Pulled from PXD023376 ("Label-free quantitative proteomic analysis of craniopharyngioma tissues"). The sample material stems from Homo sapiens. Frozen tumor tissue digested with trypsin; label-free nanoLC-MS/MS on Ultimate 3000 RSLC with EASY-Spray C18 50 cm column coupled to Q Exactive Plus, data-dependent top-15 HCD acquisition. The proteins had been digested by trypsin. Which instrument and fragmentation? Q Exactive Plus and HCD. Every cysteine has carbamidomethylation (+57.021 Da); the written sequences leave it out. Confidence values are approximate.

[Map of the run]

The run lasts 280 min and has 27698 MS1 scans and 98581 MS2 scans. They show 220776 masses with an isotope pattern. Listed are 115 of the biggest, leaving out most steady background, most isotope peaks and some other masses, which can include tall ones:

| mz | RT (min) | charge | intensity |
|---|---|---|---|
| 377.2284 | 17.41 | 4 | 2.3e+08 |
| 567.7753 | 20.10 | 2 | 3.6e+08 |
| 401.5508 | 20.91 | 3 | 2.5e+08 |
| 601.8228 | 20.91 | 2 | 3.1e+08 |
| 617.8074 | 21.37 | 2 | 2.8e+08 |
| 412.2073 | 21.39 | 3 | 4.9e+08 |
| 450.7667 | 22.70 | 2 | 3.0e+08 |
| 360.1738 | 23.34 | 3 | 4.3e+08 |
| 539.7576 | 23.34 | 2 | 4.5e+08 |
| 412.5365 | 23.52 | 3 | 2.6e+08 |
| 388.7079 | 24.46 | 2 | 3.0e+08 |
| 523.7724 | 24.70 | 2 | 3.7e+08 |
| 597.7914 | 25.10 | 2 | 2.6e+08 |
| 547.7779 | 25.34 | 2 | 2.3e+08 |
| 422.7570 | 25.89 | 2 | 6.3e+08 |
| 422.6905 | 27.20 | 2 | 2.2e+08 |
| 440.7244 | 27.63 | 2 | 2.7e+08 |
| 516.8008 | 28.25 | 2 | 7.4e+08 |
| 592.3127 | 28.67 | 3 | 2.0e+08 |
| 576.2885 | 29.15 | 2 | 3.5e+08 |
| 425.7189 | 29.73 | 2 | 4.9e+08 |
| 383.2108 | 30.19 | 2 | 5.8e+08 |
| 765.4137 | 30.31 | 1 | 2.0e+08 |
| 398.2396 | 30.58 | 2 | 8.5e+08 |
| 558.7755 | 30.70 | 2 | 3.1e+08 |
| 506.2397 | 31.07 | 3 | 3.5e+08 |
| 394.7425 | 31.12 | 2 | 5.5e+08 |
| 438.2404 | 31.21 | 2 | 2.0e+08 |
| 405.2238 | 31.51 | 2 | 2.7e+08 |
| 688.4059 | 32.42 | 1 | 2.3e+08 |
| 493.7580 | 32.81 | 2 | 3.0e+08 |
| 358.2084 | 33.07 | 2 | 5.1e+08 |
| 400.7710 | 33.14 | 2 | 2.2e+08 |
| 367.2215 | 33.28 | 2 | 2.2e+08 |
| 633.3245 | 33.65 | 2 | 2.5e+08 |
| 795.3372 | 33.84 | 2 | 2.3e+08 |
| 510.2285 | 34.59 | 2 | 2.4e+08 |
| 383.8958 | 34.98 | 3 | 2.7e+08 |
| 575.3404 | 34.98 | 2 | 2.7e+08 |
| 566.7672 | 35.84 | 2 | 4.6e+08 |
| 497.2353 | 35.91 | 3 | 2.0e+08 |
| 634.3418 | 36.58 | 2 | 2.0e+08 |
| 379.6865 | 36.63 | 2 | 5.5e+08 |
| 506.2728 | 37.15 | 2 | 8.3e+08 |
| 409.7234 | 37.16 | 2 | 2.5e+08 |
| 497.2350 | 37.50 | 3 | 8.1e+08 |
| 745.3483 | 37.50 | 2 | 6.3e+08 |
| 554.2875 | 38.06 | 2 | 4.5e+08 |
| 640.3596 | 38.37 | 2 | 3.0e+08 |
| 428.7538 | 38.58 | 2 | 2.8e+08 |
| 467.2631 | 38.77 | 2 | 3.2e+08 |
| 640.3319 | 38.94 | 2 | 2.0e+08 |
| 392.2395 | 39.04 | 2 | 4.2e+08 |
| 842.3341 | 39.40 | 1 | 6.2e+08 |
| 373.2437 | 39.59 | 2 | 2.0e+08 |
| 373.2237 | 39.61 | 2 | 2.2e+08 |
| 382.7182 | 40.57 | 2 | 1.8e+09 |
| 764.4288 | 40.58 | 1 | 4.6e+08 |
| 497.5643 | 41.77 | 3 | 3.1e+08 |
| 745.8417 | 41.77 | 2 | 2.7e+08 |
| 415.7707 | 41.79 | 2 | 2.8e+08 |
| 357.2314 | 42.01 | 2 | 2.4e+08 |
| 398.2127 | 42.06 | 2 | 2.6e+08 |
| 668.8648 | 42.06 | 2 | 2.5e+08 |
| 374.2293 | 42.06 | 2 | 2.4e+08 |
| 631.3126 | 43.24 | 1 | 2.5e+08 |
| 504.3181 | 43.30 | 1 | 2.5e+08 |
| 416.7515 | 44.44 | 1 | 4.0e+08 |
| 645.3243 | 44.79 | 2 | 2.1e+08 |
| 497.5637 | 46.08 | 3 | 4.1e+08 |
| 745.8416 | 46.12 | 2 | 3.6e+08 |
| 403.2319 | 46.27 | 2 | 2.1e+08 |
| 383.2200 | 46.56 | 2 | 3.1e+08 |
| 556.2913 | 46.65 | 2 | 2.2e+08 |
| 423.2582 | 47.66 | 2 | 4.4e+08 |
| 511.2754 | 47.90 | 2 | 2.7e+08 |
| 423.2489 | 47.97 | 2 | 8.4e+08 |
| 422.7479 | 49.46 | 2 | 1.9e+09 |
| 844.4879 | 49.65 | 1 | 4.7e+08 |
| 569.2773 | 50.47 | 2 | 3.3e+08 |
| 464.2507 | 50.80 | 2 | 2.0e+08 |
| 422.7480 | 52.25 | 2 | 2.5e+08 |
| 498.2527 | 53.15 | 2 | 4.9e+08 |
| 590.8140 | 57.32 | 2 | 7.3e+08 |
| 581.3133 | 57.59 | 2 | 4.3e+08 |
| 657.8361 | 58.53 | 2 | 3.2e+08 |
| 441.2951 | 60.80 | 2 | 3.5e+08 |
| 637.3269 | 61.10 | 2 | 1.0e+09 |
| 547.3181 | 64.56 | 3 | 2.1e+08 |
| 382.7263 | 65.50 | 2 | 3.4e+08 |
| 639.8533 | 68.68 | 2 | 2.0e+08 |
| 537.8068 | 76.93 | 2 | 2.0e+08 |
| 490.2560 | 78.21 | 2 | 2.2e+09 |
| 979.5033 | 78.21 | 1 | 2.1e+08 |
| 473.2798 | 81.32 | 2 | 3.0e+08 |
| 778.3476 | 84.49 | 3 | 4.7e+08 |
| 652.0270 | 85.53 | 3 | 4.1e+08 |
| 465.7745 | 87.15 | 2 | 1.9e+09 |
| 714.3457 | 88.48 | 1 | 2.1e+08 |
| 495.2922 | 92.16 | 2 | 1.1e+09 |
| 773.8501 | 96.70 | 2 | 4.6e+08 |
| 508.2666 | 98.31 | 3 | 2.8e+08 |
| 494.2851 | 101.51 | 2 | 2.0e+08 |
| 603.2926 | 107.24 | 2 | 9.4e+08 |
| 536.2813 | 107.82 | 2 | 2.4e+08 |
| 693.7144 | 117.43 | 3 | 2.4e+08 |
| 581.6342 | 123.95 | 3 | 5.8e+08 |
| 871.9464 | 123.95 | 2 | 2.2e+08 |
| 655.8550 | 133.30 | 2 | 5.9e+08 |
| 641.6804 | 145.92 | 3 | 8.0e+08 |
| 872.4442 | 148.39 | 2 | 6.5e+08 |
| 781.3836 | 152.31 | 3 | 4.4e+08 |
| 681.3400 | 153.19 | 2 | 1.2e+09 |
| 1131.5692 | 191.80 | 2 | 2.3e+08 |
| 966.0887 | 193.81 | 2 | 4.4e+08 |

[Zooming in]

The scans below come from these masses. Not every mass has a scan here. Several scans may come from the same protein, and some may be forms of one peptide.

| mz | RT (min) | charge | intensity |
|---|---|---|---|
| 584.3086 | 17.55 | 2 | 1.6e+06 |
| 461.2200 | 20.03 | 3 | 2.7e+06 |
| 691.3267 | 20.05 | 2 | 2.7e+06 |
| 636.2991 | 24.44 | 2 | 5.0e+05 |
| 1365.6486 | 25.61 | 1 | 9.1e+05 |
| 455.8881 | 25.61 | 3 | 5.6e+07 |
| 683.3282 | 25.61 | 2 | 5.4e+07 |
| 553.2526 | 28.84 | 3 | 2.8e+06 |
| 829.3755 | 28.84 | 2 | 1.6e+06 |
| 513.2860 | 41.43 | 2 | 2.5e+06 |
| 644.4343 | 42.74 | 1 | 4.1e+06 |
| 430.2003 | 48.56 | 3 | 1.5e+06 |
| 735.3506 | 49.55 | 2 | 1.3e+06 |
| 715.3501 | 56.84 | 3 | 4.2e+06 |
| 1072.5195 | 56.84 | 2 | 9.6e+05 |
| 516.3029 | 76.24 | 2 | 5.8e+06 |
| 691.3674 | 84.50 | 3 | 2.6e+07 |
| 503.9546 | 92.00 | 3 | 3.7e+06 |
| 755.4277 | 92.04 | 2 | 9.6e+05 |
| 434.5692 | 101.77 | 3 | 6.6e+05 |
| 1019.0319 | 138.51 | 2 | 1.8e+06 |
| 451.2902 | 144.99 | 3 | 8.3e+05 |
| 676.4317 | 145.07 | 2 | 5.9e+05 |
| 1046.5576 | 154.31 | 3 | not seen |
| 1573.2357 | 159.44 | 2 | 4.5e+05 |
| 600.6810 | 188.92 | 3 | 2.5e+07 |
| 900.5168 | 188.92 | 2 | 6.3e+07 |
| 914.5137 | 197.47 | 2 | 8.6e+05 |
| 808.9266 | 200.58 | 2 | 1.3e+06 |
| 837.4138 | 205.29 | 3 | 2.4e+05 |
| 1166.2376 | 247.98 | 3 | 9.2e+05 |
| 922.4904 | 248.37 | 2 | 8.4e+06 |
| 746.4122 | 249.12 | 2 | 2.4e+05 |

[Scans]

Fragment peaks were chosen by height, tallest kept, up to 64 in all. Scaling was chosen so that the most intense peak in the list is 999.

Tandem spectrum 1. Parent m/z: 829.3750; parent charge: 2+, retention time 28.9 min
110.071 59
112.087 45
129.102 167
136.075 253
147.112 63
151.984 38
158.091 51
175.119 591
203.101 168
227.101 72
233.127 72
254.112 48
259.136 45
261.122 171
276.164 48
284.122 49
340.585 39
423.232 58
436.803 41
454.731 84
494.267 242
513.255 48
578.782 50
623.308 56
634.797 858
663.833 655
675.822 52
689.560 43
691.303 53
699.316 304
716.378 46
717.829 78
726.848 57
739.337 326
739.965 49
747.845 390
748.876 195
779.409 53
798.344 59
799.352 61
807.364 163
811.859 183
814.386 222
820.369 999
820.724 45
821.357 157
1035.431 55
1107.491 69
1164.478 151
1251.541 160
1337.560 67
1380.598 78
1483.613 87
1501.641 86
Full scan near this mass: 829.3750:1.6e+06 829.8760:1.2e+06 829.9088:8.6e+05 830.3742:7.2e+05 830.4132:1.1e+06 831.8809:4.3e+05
Peaks accounted for: parent-H2O(2+) = 820.369, y11(2+) = 634.797, y1 = 175.119, y13(2+) = 747.845, y13-NH3(2+) = 739.337, y12(2+) = 699.316, Y immonium = 136.075, y4 = 494.267, b2 = 261.122, y11-NH3 = 1251.541, b10 = 1164.478, b13 = 1483.613, y7(2+) = 454.731, y12-NH3 = 1380.598, internal PE = 227.101, a2 = 233.127, y9-NH3 = 1107.491, y3 = 423.232, y5 = 623.308, b9 = 1035.431, y6 = 779.409, y1-NH3 = 158.091, internal PEG = 284.122, y2 = 276.164, R-NH3 immonium = 112.087, y2-NH3 = 259.136
Sequence: YPEGSSEEREAFTR (prob. 99%)
Source protein: Protein-glutamine gamma-glutamyltransferase 2 (TGM2, P21980)

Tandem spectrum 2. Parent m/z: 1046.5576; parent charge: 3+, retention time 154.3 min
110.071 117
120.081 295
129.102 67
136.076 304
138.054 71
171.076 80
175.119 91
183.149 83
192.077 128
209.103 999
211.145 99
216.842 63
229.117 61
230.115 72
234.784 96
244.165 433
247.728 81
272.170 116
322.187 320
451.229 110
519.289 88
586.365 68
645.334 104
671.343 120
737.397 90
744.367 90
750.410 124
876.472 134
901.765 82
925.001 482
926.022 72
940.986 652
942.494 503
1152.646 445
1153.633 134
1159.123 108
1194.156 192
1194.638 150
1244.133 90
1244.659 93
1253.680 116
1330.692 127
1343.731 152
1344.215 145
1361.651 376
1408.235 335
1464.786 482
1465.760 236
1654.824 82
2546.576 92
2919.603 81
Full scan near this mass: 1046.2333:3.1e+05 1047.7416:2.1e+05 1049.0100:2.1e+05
Peaks accounted for: b2 = 209.103, y8 = 942.494, y27(2+) = 1464.786, y10 = 1152.646, y26(2+) = 1408.235, b3 = 322.187, F immonium = 120.081, y22(2+) = 1194.156, y25(2+) = 1343.731, b7 = 750.410, internal PSLPEF = 671.343, H immonium = 110.071, y11 = 1253.680, y2 = 272.170, b4 = 451.229, y5 = 645.334, internal PL = 211.145, y1 = 175.119, b14(2+) = 737.397, y9-H2O(2+) = 519.289, internal PL-CO = 183.149
Sequence: AHLESLVASRPSPQPLAETPIPSLPEFPR selected as M+1 (prob. 90%)
Source protein: Tensin-1 (TNS1, Q9HBL0)

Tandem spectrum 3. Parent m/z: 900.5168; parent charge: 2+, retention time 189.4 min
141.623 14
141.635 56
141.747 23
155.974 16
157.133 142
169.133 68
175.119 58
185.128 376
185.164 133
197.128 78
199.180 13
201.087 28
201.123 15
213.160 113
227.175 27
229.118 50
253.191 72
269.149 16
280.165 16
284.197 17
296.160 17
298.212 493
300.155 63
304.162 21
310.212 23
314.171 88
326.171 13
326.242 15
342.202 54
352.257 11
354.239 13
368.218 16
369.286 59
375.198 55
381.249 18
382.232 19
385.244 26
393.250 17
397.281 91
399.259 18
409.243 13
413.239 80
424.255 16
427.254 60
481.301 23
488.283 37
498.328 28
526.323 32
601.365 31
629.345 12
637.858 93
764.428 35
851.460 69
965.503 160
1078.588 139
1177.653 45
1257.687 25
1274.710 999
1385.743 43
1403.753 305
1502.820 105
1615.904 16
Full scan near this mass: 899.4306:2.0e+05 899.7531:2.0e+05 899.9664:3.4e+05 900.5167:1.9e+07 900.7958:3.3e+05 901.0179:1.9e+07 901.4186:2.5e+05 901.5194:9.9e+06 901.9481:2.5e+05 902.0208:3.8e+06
Peaks accounted for: y11 = 1274.710, b3 = 298.212, b2 = 185.128, y12 = 1403.753, y8 = 965.503, a2 = 157.133, y9 = 1078.588, internal LV-CO = 185.164, internal LV = 213.160, y13 = 1502.820, y11(2+) = 637.858, b4 = 397.281, internal LAE = 314.171, internal PV = 197.128, y7 = 851.460, internal PV-CO = 169.133, internal LLAE = 427.254, a4 = 369.286, y1 = 175.119, y3 = 375.198, internal LVE = 342.202, internal VE = 229.118, y10 = 1177.653, y12-H2O = 1385.743, y4 = 488.283, y6 = 764.428, b5 = 526.323, y5 = 601.365, a5 = 498.328, internal AE = 201.087, internal LL = 227.175, y11-NH3 = 1257.687, internal PVI = 310.212, y2 = 304.162, internal LAE-H2O = 296.160, y14 = 1615.904, internal PVIN = 424.255, internal LLV = 326.242, internal VE-CO = 201.123, internal LL-CO = 199.180, internal VEP = 326.171, y11-NH3(2+) = 629.345
Sequence: ALLVEPVINSYLLAER (prob. 99%)
Source protein: Protein-glutamine gamma-glutamyltransferase 2 (TGM2, P21980)

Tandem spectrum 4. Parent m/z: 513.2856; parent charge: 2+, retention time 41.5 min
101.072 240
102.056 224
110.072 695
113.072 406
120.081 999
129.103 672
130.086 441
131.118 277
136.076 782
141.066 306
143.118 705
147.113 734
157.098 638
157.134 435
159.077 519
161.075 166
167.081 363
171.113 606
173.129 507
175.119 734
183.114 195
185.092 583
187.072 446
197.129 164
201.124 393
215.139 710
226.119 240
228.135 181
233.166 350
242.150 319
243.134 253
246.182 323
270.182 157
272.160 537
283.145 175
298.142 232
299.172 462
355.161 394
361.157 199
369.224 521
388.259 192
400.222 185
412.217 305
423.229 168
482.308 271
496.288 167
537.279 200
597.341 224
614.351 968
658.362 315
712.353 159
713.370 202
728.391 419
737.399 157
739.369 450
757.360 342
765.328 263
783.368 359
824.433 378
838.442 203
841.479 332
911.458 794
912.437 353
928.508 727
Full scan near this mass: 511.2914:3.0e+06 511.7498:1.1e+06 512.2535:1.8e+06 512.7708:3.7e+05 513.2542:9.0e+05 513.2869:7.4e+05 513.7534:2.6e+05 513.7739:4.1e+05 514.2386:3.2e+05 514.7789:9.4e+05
Peaks accounted for: y5 = 614.351, y1 = 147.113, y8 = 928.508, y1-H2O = 129.103, a2 = 157.098, b2 = 185.092, y1-NH3 = 130.086, y6 = 728.391, internal PEQ = 355.161, b2-H2O = 167.081, y7 = 841.479, b4 = 412.217, Q immonium = 101.072, E immonium = 102.056, y3 = 388.259, a3 = 270.182
Sequence: PSLNPEQLK (prob. 99%)
Source protein: Protein kinase C and casein kinase substrate in neurons protein 2 (PACSIN2, Q9UNF0)

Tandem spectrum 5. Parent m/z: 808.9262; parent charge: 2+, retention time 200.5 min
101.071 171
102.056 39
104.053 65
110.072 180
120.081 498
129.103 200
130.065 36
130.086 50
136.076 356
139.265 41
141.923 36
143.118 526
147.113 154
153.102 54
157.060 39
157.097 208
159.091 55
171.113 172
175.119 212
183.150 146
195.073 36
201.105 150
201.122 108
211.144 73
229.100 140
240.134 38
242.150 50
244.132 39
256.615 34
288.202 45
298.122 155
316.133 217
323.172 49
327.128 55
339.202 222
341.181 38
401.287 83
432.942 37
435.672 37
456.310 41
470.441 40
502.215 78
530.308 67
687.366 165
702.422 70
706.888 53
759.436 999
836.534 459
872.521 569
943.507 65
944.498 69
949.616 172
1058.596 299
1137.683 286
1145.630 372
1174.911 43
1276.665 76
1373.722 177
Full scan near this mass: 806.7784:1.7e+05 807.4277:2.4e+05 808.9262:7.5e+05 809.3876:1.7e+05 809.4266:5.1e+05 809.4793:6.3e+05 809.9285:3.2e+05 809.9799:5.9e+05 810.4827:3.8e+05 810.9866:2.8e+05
Peaks accounted for: y7 = 759.436, y8 = 872.521, internal IG-CO = 143.118, y10 = 1145.630, y9 = 1058.596, internal SPM = 316.133, y1 = 175.119, b2 = 157.097, a2 = 129.103, y12 = 1373.722, internal IG = 171.113, y12(2+) = 687.366, internal SPM-H2O = 298.122, internal PM-CO = 201.105, internal PM = 229.100, y3 = 401.287, internal PMSW = 502.215, y11 = 1276.665, M immonium = 104.053, W immonium = 159.091, b4-H2O = 323.172, y2 = 288.202, b3 = 244.132, b4 = 341.181
Sequence: GVSPMSWIGSVDILR (prob. 99%)
Source protein: Protein-glutamine gamma-glutamyltransferase 2 (TGM2, P21980)

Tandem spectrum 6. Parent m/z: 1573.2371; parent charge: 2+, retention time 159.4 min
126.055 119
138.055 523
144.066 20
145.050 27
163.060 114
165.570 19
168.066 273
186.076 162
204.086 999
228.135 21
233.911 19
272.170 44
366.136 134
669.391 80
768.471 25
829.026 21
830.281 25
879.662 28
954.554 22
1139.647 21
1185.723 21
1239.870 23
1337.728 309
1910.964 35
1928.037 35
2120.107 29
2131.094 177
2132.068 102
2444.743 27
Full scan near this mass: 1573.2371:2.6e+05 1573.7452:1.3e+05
Peaks accounted for: HexNAc oxonium = 204.086, HexNAc fragment oxonium = 138.055, y12 = 1337.728, HexNAc-2H2O oxonium = 168.066, Y1 = 2131.094, HexNAc-H2O oxonium = 186.076, HexHexNAc oxonium = 366.136, y6 = 669.391, y2 = 272.170, Y0 = 1928.037, y7 = 768.471, y8 = 954.554, b2 = 228.135, y10 = 1139.647, HexNAc fragment oxonium = 144.066
Sequence: LN[+1216.4229]YSLPTGQWVGVQLPR selected as M+1 (prob. 90%)
Source protein: Tenascin (TNC, P24821)

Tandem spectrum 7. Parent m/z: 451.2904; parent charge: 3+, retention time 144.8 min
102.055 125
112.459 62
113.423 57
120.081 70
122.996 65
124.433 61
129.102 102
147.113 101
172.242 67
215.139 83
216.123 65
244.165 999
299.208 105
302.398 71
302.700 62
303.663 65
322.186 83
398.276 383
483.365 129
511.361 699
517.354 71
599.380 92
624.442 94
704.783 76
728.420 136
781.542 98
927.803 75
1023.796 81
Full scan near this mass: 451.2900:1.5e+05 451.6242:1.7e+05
Peaks accounted for: y2 = 244.165, b5 = 511.361, b4 = 398.276, y6 = 728.420, a5 = 483.365, E immonium = 102.055, b3 = 299.208, y1-H2O = 129.102, y1 = 147.113, b6 = 624.442, y5 = 599.380
Sequence: KGIVLLEELLPK (prob. 99%)
Source protein: Mitochondrial fission 1 protein (FIS1, Q9Y3D6)

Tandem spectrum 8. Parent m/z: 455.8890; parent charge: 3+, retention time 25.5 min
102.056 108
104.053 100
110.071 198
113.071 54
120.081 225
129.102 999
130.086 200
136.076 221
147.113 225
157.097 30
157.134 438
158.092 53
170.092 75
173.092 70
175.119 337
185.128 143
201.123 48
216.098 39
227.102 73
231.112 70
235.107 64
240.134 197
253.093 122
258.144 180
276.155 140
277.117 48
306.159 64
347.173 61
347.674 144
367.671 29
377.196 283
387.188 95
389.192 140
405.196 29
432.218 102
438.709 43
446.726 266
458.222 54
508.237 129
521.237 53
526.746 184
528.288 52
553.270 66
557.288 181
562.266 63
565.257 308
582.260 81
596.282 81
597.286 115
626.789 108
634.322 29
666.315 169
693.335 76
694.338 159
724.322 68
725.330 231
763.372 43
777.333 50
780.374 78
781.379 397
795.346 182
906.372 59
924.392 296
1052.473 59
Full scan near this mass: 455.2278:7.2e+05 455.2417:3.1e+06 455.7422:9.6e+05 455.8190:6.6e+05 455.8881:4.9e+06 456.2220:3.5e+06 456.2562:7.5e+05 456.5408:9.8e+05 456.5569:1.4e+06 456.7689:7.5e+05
Peaks accounted for: a2 = 157.134, y1 = 175.119, y5 = 565.257, y8 = 924.392, y3 = 377.196, y9(2+) = 526.746, y7 = 795.346, b2 = 185.128, y4 = 508.237, y11(2+) = 626.789, E immonium = 102.056, M immonium = 104.053, internal EKE = 387.188, y10-H2O(2+) = 582.260, y2 = 306.159, y8-H2O = 906.372, internal AEKE = 458.222, y1-NH3 = 158.092, y7-H2O = 777.333
Sequence: LAEKEETGMAMR (prob. 99%)
Source protein: Protein-glutamine gamma-glutamyltransferase 2 (TGM2, P21980)

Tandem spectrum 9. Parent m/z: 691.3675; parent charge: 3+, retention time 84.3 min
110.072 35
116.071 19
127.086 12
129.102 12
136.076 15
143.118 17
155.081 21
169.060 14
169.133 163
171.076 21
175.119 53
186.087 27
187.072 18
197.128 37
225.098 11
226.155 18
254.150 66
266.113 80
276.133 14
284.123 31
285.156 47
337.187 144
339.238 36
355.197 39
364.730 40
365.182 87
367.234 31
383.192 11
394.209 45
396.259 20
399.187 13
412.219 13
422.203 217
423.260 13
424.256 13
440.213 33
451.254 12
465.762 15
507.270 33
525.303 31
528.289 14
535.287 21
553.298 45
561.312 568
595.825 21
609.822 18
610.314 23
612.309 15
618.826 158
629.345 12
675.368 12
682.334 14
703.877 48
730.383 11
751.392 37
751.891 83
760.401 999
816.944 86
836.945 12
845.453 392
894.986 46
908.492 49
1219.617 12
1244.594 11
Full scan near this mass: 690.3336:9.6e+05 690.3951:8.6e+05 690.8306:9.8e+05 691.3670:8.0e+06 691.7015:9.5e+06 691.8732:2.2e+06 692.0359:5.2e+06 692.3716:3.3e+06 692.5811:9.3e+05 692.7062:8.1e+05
Peaks accounted for: none made
Sequence: unknown

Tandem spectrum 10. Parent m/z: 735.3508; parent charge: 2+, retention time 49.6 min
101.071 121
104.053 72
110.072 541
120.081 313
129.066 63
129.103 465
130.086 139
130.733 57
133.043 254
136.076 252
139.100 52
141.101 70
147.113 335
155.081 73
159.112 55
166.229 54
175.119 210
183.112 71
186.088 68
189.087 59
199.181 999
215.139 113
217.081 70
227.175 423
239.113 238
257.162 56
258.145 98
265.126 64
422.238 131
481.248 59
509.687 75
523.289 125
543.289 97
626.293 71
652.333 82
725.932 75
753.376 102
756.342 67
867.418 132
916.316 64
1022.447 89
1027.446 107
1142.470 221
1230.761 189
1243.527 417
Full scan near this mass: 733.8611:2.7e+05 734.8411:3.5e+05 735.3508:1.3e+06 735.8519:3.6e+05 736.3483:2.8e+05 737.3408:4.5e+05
Peaks accounted for: a2 = 199.181, y1-H2O = 129.103, b2 = 227.175, y10 = 1243.527, y1 = 147.113, F immonium = 120.081, C(cam) immonium = 133.043, y9 = 1142.470, y1-NH3 = 130.086, y7 = 867.418, y3 = 422.238, y4 = 523.289, Q immonium = 101.071, internal LT = 215.139, y8 = 1027.446, y6 = 753.376, y2-NH3 = 258.145, y5 = 652.333, internal TD = 217.081, internal TD-CO = 189.087, y2-H2O = 257.162
Sequence: LLTDCNTETFQK (prob. 99%)
Source protein: Vacuolar protein sorting-associated protein 53 homolog (VPS53, Q5VIR6)

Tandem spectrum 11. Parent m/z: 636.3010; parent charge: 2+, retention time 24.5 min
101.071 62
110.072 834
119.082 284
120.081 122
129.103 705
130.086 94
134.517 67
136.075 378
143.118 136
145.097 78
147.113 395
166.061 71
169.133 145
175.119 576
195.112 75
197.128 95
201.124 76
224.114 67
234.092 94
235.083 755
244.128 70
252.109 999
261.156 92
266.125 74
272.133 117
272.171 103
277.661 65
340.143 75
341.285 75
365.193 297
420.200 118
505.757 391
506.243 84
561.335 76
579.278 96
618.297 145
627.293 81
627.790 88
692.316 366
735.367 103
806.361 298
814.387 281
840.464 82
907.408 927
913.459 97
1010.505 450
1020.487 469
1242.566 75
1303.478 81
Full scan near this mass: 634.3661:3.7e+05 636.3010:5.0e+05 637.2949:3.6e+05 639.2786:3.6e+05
Peaks accounted for: b2 = 252.109, y7 = 907.408, H immonium = 110.072, b2-NH3 = 235.083, y1 = 175.119, y8 = 1020.487, Y immonium = 136.075, y5 = 692.316, y6 = 806.361, b3 = 365.193, y2 = 272.171, y9(2+) = 579.278, parent-NH3(2+) = 627.790, parent-H2O(2+) = 627.293, a2 = 224.114
Sequence: NHLTNPCYPR (prob. 99%)
Source protein: Ectonucleoside triphosphate diphosphohydrolase 3 (ENTPD3, O75355)

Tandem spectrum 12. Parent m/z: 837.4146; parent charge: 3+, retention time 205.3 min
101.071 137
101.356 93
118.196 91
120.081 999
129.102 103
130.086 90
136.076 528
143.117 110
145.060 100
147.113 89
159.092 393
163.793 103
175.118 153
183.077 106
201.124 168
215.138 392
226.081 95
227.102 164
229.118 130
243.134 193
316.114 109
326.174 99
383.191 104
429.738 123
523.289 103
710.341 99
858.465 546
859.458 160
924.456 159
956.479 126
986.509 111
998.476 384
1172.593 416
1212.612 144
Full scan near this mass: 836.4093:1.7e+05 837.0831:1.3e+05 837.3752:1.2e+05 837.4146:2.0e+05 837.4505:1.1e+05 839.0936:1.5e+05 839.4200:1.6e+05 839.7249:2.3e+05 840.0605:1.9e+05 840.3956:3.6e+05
Peaks accounted for: none made
Sequence: unknown

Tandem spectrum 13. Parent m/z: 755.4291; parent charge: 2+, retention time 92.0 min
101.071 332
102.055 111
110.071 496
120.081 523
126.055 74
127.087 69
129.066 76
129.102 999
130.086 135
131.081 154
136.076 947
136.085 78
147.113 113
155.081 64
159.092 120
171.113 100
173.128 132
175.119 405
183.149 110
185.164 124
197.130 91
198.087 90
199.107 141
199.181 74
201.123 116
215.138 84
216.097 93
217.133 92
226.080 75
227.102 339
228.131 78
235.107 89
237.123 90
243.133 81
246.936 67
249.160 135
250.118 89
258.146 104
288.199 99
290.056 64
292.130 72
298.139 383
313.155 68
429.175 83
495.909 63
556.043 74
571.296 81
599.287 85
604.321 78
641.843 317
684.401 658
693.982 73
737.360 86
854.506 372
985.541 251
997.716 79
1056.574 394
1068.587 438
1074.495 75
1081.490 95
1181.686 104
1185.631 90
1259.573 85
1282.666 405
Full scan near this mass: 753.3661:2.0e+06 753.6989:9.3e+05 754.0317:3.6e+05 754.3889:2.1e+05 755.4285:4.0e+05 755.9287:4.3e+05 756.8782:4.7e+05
Peaks accounted for: y6 = 684.401, y12 = 1282.666, y1 = 175.119, y10 = 1056.574, internal PEA = 298.139, y8 = 854.506, y12(2+) = 641.843, y9 = 985.541, E immonium = 102.055, y2 = 288.199, y11 = 1185.631, internal PEAMGL = 599.287, internal PEAM = 429.175
Sequence: KVPEAMGLPEAVLR (prob. 99%)
Source protein: Inositol 1,4,5-trisphosphate receptor-interacting protein (ITPRIP, Q8IWB1)

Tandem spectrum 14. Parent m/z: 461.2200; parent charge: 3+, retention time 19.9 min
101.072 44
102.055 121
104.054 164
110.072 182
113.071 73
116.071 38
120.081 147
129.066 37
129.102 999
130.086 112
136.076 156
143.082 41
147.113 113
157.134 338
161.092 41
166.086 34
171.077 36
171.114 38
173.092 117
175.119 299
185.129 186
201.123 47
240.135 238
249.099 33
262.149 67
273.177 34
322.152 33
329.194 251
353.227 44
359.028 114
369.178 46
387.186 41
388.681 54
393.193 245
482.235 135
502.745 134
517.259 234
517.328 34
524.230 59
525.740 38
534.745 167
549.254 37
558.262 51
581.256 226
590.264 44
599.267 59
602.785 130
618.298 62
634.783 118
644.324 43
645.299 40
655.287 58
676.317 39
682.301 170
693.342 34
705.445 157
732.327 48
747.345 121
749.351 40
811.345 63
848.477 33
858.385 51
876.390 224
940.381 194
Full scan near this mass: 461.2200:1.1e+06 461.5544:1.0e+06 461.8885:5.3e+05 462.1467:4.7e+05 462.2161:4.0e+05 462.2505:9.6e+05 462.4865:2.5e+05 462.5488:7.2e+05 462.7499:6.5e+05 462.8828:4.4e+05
Compared with scan 8, the neutral mass is about 15.99 Da heavier. Shared peaks include scan 8's b2 and y1. Moved by the same mass: scan 8's y2 to 322.152, y3 to 393.193, y4 to 524.230, y5 to 581.256, y7 to 811.345.
Peaks accounted for: a2 = 157.134, y1 = 175.119, y3-CH4SO = 329.194, y3 = 393.193, y5-CH4SO = 517.259, y5 = 581.256, y8-CH4SO = 876.390, y8 = 940.381, b2 = 185.129, y6 = 682.301, y9(2+) = 534.745, M immonium = 104.054, y9-CH4SO(2+) = 502.745, y11-CH4SO(2+) = 602.785, E immonium = 102.055, y7-CH4SO = 747.345, y11(2+) = 634.783, y7 = 811.345, y4 = 524.230, y10(2+) = 599.267, internal EKE-H2O = 369.178, y10-H2O(2+) = 590.264, internal EKE = 387.186, y9-H2O(2+) = 525.740, y2 = 322.152
Sequence: LAEKEETGMAM[+15.9949]R (prob. 98%)
Source protein: Protein-glutamine gamma-glutamyltransferase 2 (TGM2, P21980)

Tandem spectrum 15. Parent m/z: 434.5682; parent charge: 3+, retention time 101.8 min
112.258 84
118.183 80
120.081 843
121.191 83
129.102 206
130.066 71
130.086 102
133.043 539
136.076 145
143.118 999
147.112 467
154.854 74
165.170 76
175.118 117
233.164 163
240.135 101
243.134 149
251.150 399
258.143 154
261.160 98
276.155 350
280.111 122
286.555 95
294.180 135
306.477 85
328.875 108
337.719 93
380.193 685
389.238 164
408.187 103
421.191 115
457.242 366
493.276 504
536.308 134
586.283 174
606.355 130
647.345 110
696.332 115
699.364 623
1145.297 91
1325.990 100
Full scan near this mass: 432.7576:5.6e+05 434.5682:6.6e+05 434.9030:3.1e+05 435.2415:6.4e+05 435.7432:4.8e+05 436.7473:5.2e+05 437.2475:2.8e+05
Peaks accounted for: F immonium = 120.081, b3 = 380.193, C(cam) immonium = 133.043, b4 = 493.276, y1 = 147.112, b2 = 251.150, y2 = 276.155, y1-H2O = 129.102, y3 = 389.238, internal FL-CO = 233.164, y2-H2O = 258.143, internal EL = 243.134, y4 = 536.308, b5 = 606.355, internal LCF = 421.191, y5 = 696.332, y1-NH3 = 130.086, internal FL = 261.160, y2-NH3(2+) = 130.066
Sequence: LHELLCFLEK (prob. 99%)
Source protein: Inositol 1,4,5-trisphosphate receptor-interacting protein (ITPRIP, Q8IWB1)

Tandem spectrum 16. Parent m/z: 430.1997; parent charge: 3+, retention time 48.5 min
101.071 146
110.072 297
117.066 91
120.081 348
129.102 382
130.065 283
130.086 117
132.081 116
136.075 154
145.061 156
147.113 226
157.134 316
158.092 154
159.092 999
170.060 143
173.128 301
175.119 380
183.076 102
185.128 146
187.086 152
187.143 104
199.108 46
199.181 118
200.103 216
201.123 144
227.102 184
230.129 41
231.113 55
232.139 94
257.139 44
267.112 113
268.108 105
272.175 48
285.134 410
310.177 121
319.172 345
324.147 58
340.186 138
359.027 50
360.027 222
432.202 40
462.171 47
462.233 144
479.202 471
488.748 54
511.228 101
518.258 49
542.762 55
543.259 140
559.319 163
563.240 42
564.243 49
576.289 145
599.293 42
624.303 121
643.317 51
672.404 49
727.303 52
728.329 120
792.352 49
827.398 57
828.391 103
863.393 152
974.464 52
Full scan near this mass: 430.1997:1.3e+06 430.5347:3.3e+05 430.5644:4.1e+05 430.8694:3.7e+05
Peaks accounted for: W immonium = 159.092, y4 = 479.202, b2 = 285.134, y1 = 175.119, F immonium = 120.081, y3 = 319.172, H immonium = 110.072, y1-NH3 = 158.092, internal PEL = 340.186, b4 = 511.228, y2 = 232.139, y4-NH3 = 462.171, a2 = 257.139
Sequence: FHPELWCSGR (prob. 99%)
Source protein: Inositol 1,4,5-trisphosphate receptor-interacting protein (ITPRIP, Q8IWB1)
Probably co-isolated: LAQFVEHWEK (3+), giving y1 = 147.113, b2 = 185.128, y3 = 462.233, b5 = 559.319, y4 = 599.293, y5 = 728.329, y6 = 827.398, y7 = 974.464

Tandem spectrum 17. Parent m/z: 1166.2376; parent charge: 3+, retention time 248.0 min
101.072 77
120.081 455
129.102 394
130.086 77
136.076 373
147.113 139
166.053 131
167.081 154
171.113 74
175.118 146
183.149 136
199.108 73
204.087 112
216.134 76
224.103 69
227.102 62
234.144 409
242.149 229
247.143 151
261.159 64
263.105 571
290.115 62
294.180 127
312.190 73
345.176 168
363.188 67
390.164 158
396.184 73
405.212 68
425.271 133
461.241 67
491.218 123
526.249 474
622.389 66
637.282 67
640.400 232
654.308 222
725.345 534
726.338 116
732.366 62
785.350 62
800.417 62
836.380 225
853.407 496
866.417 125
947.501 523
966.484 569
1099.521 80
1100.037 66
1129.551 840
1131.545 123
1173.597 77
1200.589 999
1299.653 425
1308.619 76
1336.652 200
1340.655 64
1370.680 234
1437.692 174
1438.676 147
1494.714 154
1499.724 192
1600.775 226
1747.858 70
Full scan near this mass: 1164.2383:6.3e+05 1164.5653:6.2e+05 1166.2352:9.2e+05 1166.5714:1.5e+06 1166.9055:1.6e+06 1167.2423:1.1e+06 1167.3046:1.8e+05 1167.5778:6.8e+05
Peaks accounted for: y10 = 1200.589, y9 = 1129.551, y8 = 966.484, y6 = 725.345, b8 = 947.501, y7 = 853.407, y4 = 526.249, F immonium = 120.081, y11 = 1299.653, y2 = 234.144, y1-H2O = 129.102, Y immonium = 136.076, y12 = 1370.680, b6 = 640.400, internal IQ = 242.149, y14 = 1600.775, y7-NH3 = 836.380, y5 = 654.308, b11 = 1336.652, y13 = 1499.724, b12 = 1437.692, y3-H2O = 345.176, internal PEY = 390.164, b13 = 1494.714, y1 = 147.113, b16-H2O(2+) = 866.417, b20(2+) = 1099.521, Q immonium = 101.072, y1-NH3 = 130.086, b10 = 1173.597, b2 = 216.134, internal AV = 171.113, b2-NH3 = 199.108, b6-NH3(2+) = 312.190, y15 = 1747.858, internal YIQ = 405.212, y3 = 363.188, y5-NH3 = 637.282, b6-H2O = 622.389, internal PE = 227.102
Sequence: KSPLTICFPEYTGPSAFTEAVAYIQAQYESK (prob. 99%)
Source protein: a variant or close relative of Guanine nucleotide-binding protein G(o) subunit alpha (GNAO1, P09471)

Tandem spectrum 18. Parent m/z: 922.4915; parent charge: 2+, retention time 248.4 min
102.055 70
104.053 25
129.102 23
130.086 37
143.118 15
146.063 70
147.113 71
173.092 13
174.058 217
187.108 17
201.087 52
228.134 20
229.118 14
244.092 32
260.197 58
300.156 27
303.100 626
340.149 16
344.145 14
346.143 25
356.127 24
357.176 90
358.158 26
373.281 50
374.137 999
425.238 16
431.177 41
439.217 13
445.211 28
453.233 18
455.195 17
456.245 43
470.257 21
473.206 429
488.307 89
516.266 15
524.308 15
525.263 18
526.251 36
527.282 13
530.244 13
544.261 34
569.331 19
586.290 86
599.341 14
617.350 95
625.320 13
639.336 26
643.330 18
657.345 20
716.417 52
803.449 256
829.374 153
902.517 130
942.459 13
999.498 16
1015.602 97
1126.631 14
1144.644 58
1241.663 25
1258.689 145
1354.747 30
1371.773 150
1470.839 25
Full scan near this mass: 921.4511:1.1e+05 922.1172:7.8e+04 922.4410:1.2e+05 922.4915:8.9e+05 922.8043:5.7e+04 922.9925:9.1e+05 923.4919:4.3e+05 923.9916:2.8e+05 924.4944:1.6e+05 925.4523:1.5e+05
Peaks accounted for: b3 = 374.137, b2 = 303.100, b4 = 473.206, y7 = 803.449, b1 = 174.058, b7 = 829.374, y12 = 1371.773, y11 = 1258.689, y8 = 902.517, y9 = 1015.602, y5 = 617.350, internal LNE = 357.176, y4 = 488.307, b5 = 586.290, y1 = 147.113, E immonium = 102.055, a1 = 146.063, y10 = 1144.644, y2 = 260.197, internal EA = 201.087, y6 = 716.417, y3 = 373.281, internal VLNE = 456.245, internal SVED = 431.177, y1-NH3 = 130.086, internal NE = 244.092, y12-NH3 = 1354.747, a4 = 445.211, internal EAV = 300.156, internal EDL = 358.158, M immonium = 104.053, a3 = 346.143, y13 = 1470.839, y11-NH3 = 1241.663, b3-H2O = 356.127, y1-H2O = 129.102, internal LNEL = 470.257, internal LN = 228.134, b4-H2O = 455.195, internal VS = 187.108, internal EDL-H2O = 340.149, y5-H2O = 599.341, y10-H2O = 1126.631, internal VED = 344.145, internal VE = 229.118, internal EA-CO = 173.092, b8 = 942.459
Sequence: [+42.0106]-MEAVLNELVSVEDLLK (prob. 99%)
Source protein: Mitochondrial fission 1 protein (FIS1, Q9Y3D6)

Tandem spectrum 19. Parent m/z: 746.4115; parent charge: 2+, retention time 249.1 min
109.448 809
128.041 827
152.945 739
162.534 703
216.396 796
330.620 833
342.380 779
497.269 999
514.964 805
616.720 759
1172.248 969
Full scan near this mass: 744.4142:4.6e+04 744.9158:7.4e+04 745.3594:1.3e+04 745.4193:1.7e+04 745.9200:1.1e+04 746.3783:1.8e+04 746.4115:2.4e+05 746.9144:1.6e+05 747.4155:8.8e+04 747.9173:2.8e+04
Peaks accounted for: none made
Sequence: unassigned

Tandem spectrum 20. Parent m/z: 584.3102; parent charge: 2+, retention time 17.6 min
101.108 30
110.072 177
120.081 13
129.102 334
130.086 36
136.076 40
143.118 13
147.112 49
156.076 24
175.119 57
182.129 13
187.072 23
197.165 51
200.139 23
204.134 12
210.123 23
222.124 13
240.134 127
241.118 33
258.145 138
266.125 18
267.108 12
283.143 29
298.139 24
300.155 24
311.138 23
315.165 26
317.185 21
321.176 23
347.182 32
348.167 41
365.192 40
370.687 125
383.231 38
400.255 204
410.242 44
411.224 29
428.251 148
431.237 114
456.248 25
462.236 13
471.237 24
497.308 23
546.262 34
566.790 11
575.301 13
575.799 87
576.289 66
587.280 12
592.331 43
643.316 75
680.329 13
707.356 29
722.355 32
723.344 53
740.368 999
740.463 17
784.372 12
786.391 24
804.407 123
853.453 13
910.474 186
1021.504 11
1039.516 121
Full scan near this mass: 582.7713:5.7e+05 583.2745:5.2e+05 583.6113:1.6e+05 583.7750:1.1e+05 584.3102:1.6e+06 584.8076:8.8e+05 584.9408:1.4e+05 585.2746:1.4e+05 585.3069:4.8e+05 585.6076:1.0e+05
Peaks accounted for: y6 = 740.368, y1-H2O = 129.102, a4 = 400.255, y8 = 910.474, H immonium = 110.072, b4 = 428.251, b2 = 258.145, b2-H2O = 240.134, y6(2+) = 370.687, y9 = 1039.516, parent-NH3(2+) = 575.799, y6-NH3 = 723.344, y1 = 147.112, b4-H2O = 410.242, y1-NH3 = 130.086, b2-NH3 = 241.118, y6-H2O = 722.355, a1 = 101.108, b4-NH3 = 411.224, b3 = 315.165, internal EGI = 300.155, b3-NH3 = 298.139, internal EG = 187.072, parent-H2O(2+) = 575.301, y7 = 853.453, b9 = 1021.504
Sequence: KEGIVQNHDK (prob. 35%) / another sequence or form (prob. 65%)
Probably co-isolated: QVHPDTGISSK (2+), giving y3 = 321.176, b3 = 365.192, y6 = 592.331, y7 = 707.356, y8 = 804.407

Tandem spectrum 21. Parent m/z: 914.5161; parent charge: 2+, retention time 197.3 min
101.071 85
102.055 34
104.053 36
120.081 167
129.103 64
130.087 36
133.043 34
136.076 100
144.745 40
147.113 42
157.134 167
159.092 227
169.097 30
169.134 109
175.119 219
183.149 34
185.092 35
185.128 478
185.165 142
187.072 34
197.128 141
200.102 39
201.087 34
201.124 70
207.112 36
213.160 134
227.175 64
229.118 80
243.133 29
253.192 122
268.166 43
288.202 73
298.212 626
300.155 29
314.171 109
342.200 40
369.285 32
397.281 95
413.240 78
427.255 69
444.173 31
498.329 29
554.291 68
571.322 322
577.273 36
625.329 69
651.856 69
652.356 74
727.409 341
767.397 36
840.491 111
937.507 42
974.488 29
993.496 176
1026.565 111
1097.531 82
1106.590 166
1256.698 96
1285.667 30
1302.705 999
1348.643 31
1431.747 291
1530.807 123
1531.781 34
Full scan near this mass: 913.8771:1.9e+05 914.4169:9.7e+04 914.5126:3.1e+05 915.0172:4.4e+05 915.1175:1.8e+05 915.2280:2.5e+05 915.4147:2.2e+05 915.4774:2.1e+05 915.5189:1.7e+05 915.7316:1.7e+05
Peaks accounted for: y11 = 1302.705, b3 = 298.212, b2 = 185.128, y12 = 1431.747, y1 = 175.119, y8 = 993.496, a2 = 157.134, y9 = 1106.590, internal LV-CO = 185.165, internal PV = 197.128, internal LV = 213.160, y13 = 1530.807, internal LAE = 314.171, internal PV-CO = 169.134, Y immonium = 136.076, b4 = 397.281, internal VE = 229.118, y11(2+) iso1 = 652.356, internal VE-CO = 201.124, y11(2+) = 651.856, internal LLAE = 427.255, internal LL = 227.175, internal LVE = 342.200, E immonium = 102.055, internal AE = 201.087, a4 = 369.285, y11-NH3 = 1285.667
Sequence: ALLVEPVINS[+27.9949]YLLAER (prob. 35%) / another sequence or form (prob. 65%)
Source protein: Protein-glutamine gamma-glutamyltransferase 2 (TGM2, P21980), if the peptide is right

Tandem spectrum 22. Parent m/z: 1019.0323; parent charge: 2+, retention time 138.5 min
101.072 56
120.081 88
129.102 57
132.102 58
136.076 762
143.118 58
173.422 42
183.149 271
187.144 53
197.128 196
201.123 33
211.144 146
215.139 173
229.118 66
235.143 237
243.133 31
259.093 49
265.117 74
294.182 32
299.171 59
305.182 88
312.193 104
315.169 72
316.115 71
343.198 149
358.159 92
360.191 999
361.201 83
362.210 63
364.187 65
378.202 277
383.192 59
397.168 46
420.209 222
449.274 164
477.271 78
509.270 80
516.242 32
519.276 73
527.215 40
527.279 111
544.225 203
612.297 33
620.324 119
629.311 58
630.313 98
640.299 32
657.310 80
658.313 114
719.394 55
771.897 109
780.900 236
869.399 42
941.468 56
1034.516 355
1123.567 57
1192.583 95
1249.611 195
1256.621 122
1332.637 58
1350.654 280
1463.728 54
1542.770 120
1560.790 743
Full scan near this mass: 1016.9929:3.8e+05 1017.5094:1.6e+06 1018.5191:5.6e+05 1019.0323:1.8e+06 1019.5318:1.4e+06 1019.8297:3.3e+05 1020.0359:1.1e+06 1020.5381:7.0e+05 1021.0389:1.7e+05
Peaks accounted for: b3-H2O = 360.191, Y immonium = 136.076, y16 = 1560.790, y10 = 1034.516, y14 = 1350.654, b3 = 378.202, internal PI-CO = 183.149, y16(2+) = 780.900, y4 = 420.209, b2-H2O = 197.128, y13 = 1249.611, b2 = 215.139, a4 = 449.274, internal PI = 211.144, y16-H2O = 1542.770, y6 = 620.324, internal PITGGT = 527.279, y16-H2O(2+) = 771.897, internal PIT = 312.193, y12 = 1192.583, y3 = 305.182, b4 = 477.271, internal TY = 265.117, y5 = 519.276, internal TYV = 364.187, y14-H2O = 1332.637, y1-H2O = 129.102, y7 = 719.394, y15 = 1463.728, a2 = 187.144, internal VT = 201.123, internal PIT-H2O = 294.182
Sequence: ITYVPITGGTPSMVTVDGTK (prob. 99%)
Source protein: Tenascin (TNC, P24821)

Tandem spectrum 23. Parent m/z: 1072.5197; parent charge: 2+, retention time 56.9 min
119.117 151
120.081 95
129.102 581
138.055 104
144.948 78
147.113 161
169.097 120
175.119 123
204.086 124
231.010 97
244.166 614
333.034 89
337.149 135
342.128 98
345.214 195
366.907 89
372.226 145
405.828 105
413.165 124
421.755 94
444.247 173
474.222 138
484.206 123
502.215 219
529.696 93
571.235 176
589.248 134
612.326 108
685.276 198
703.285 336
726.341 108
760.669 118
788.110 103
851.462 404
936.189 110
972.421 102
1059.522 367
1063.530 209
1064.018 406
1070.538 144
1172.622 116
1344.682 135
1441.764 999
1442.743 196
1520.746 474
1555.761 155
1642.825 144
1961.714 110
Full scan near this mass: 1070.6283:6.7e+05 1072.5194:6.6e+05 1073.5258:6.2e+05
Peaks accounted for: y14 = 1441.764, y2 = 244.166, y1-H2O = 129.102, parent-NH3(2+) = 1064.018, y10 = 1059.522, b6 = 703.285, b4 = 502.215, parent-H2O(2+) = 1063.530, b6-H2O = 685.276, y3 = 345.214, b5-H2O = 571.235, y1 = 147.113, y16 = 1642.825, a4 = 474.222, y13 = 1344.682, b5 = 589.248, b4-H2O = 484.206, internal PA = 169.097, y11 = 1172.622, b9 = 972.421
Sequence: EDKESNPATINAATELDTPK (prob. 90%)
Source protein: Tenascin (TNC, P24821)

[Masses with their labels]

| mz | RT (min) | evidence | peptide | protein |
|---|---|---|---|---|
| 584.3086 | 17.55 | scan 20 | KEGIVQNHDK (only a guess) | - |
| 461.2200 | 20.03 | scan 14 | LAEKEETGMAM[+15.9949]R | TGM2 |
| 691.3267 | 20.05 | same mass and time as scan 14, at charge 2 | LAEKEETGMAM[+15.9949]R | TGM2 |
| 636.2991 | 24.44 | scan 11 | NHLTNPCYPR | ENTPD3 |
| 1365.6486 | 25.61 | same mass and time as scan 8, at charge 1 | LAEKEETGMAMR | TGM2 |
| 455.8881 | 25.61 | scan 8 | LAEKEETGMAMR | TGM2 |
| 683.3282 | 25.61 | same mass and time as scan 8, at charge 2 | LAEKEETGMAMR | TGM2 |
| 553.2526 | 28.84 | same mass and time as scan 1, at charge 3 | YPEGSSEEREAFTR | TGM2 |
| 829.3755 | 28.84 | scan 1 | YPEGSSEEREAFTR | TGM2 |
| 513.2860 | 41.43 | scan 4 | PSLNPEQLK | PACSIN2 |
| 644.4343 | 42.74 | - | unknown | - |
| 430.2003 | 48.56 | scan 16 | FHPELWCSGR | ITPRIP |
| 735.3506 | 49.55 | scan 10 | LLTDCNTETFQK | VPS53 |
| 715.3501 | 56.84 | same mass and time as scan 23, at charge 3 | EDKESNPATINAATELDTPK | TNC |
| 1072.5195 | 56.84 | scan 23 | EDKESNPATINAATELDTPK | TNC |
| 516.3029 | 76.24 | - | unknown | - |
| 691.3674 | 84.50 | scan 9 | unknown | - |
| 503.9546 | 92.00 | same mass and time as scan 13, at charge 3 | KVPEAMGLPEAVLR | ITPRIP |
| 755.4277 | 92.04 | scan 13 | KVPEAMGLPEAVLR | ITPRIP |
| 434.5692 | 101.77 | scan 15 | LHELLCFLEK | ITPRIP |
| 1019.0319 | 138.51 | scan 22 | ITYVPITGGTPSMVTVDGTK | TNC |
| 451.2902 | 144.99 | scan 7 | KGIVLLEELLPK | FIS1 |
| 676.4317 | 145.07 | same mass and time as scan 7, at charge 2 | KGIVLLEELLPK | FIS1 |
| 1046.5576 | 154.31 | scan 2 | AHLESLVASRPSPQPLAETPIPSLPEFPR selected as M+1 | TNS1 |
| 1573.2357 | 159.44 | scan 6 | LN[+1216.4229]YSLPTGQWVGVQLPR selected as M+1 | TNC |
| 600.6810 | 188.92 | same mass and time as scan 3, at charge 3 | ALLVEPVINSYLLAER | TGM2 |
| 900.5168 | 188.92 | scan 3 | ALLVEPVINSYLLAER | TGM2 |
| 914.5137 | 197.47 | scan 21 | ALLVEPVINS[+27.9949]YLLAER (only a guess) | TGM2, if the peptide is right |
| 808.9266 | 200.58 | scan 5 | GVSPMSWIGSVDILR | TGM2 |
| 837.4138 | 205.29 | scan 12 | unknown | - |
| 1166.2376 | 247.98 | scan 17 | KSPLTICFPEYTGPSAFTEAVAYIQAQYESK | a variant or close relative of GNAO1 |
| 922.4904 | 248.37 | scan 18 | [+42.0106]-MEAVLNELVSVEDLLK | FIS1 |
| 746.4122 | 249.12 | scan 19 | unknown | - |

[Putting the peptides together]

- Scans 1, 3, 5, 8 and 14: 4 peptides of Protein-glutamine gamma-glutamyltransferase 2 (TGM2, P21980). These scans cover residues 248-262, 445-458, 465-476 and 565-580 of its 687 residues. Scan 21 may belong here too.
- Scans 6, 22 and 23: 3 peptides of Tenascin (TNC, P24821). These scans cover residues 970-989, 1017-1033 and 1742-1761 of its 2201 residues.
- Scans 7 and 18: 2 peptides of Mitochondrial fission 1 protein (FIS1, Q9Y3D6). These scans cover residues 1-16 and 53-64 of its 152 residues.
- Scans 13, 15 and 16: 3 peptides of Inositol 1,4,5-trisphosphate receptor-interacting protein (ITPRIP, Q8IWB1). These scans cover residues 222-231, 458-467 and 483-496 of its 547 residues.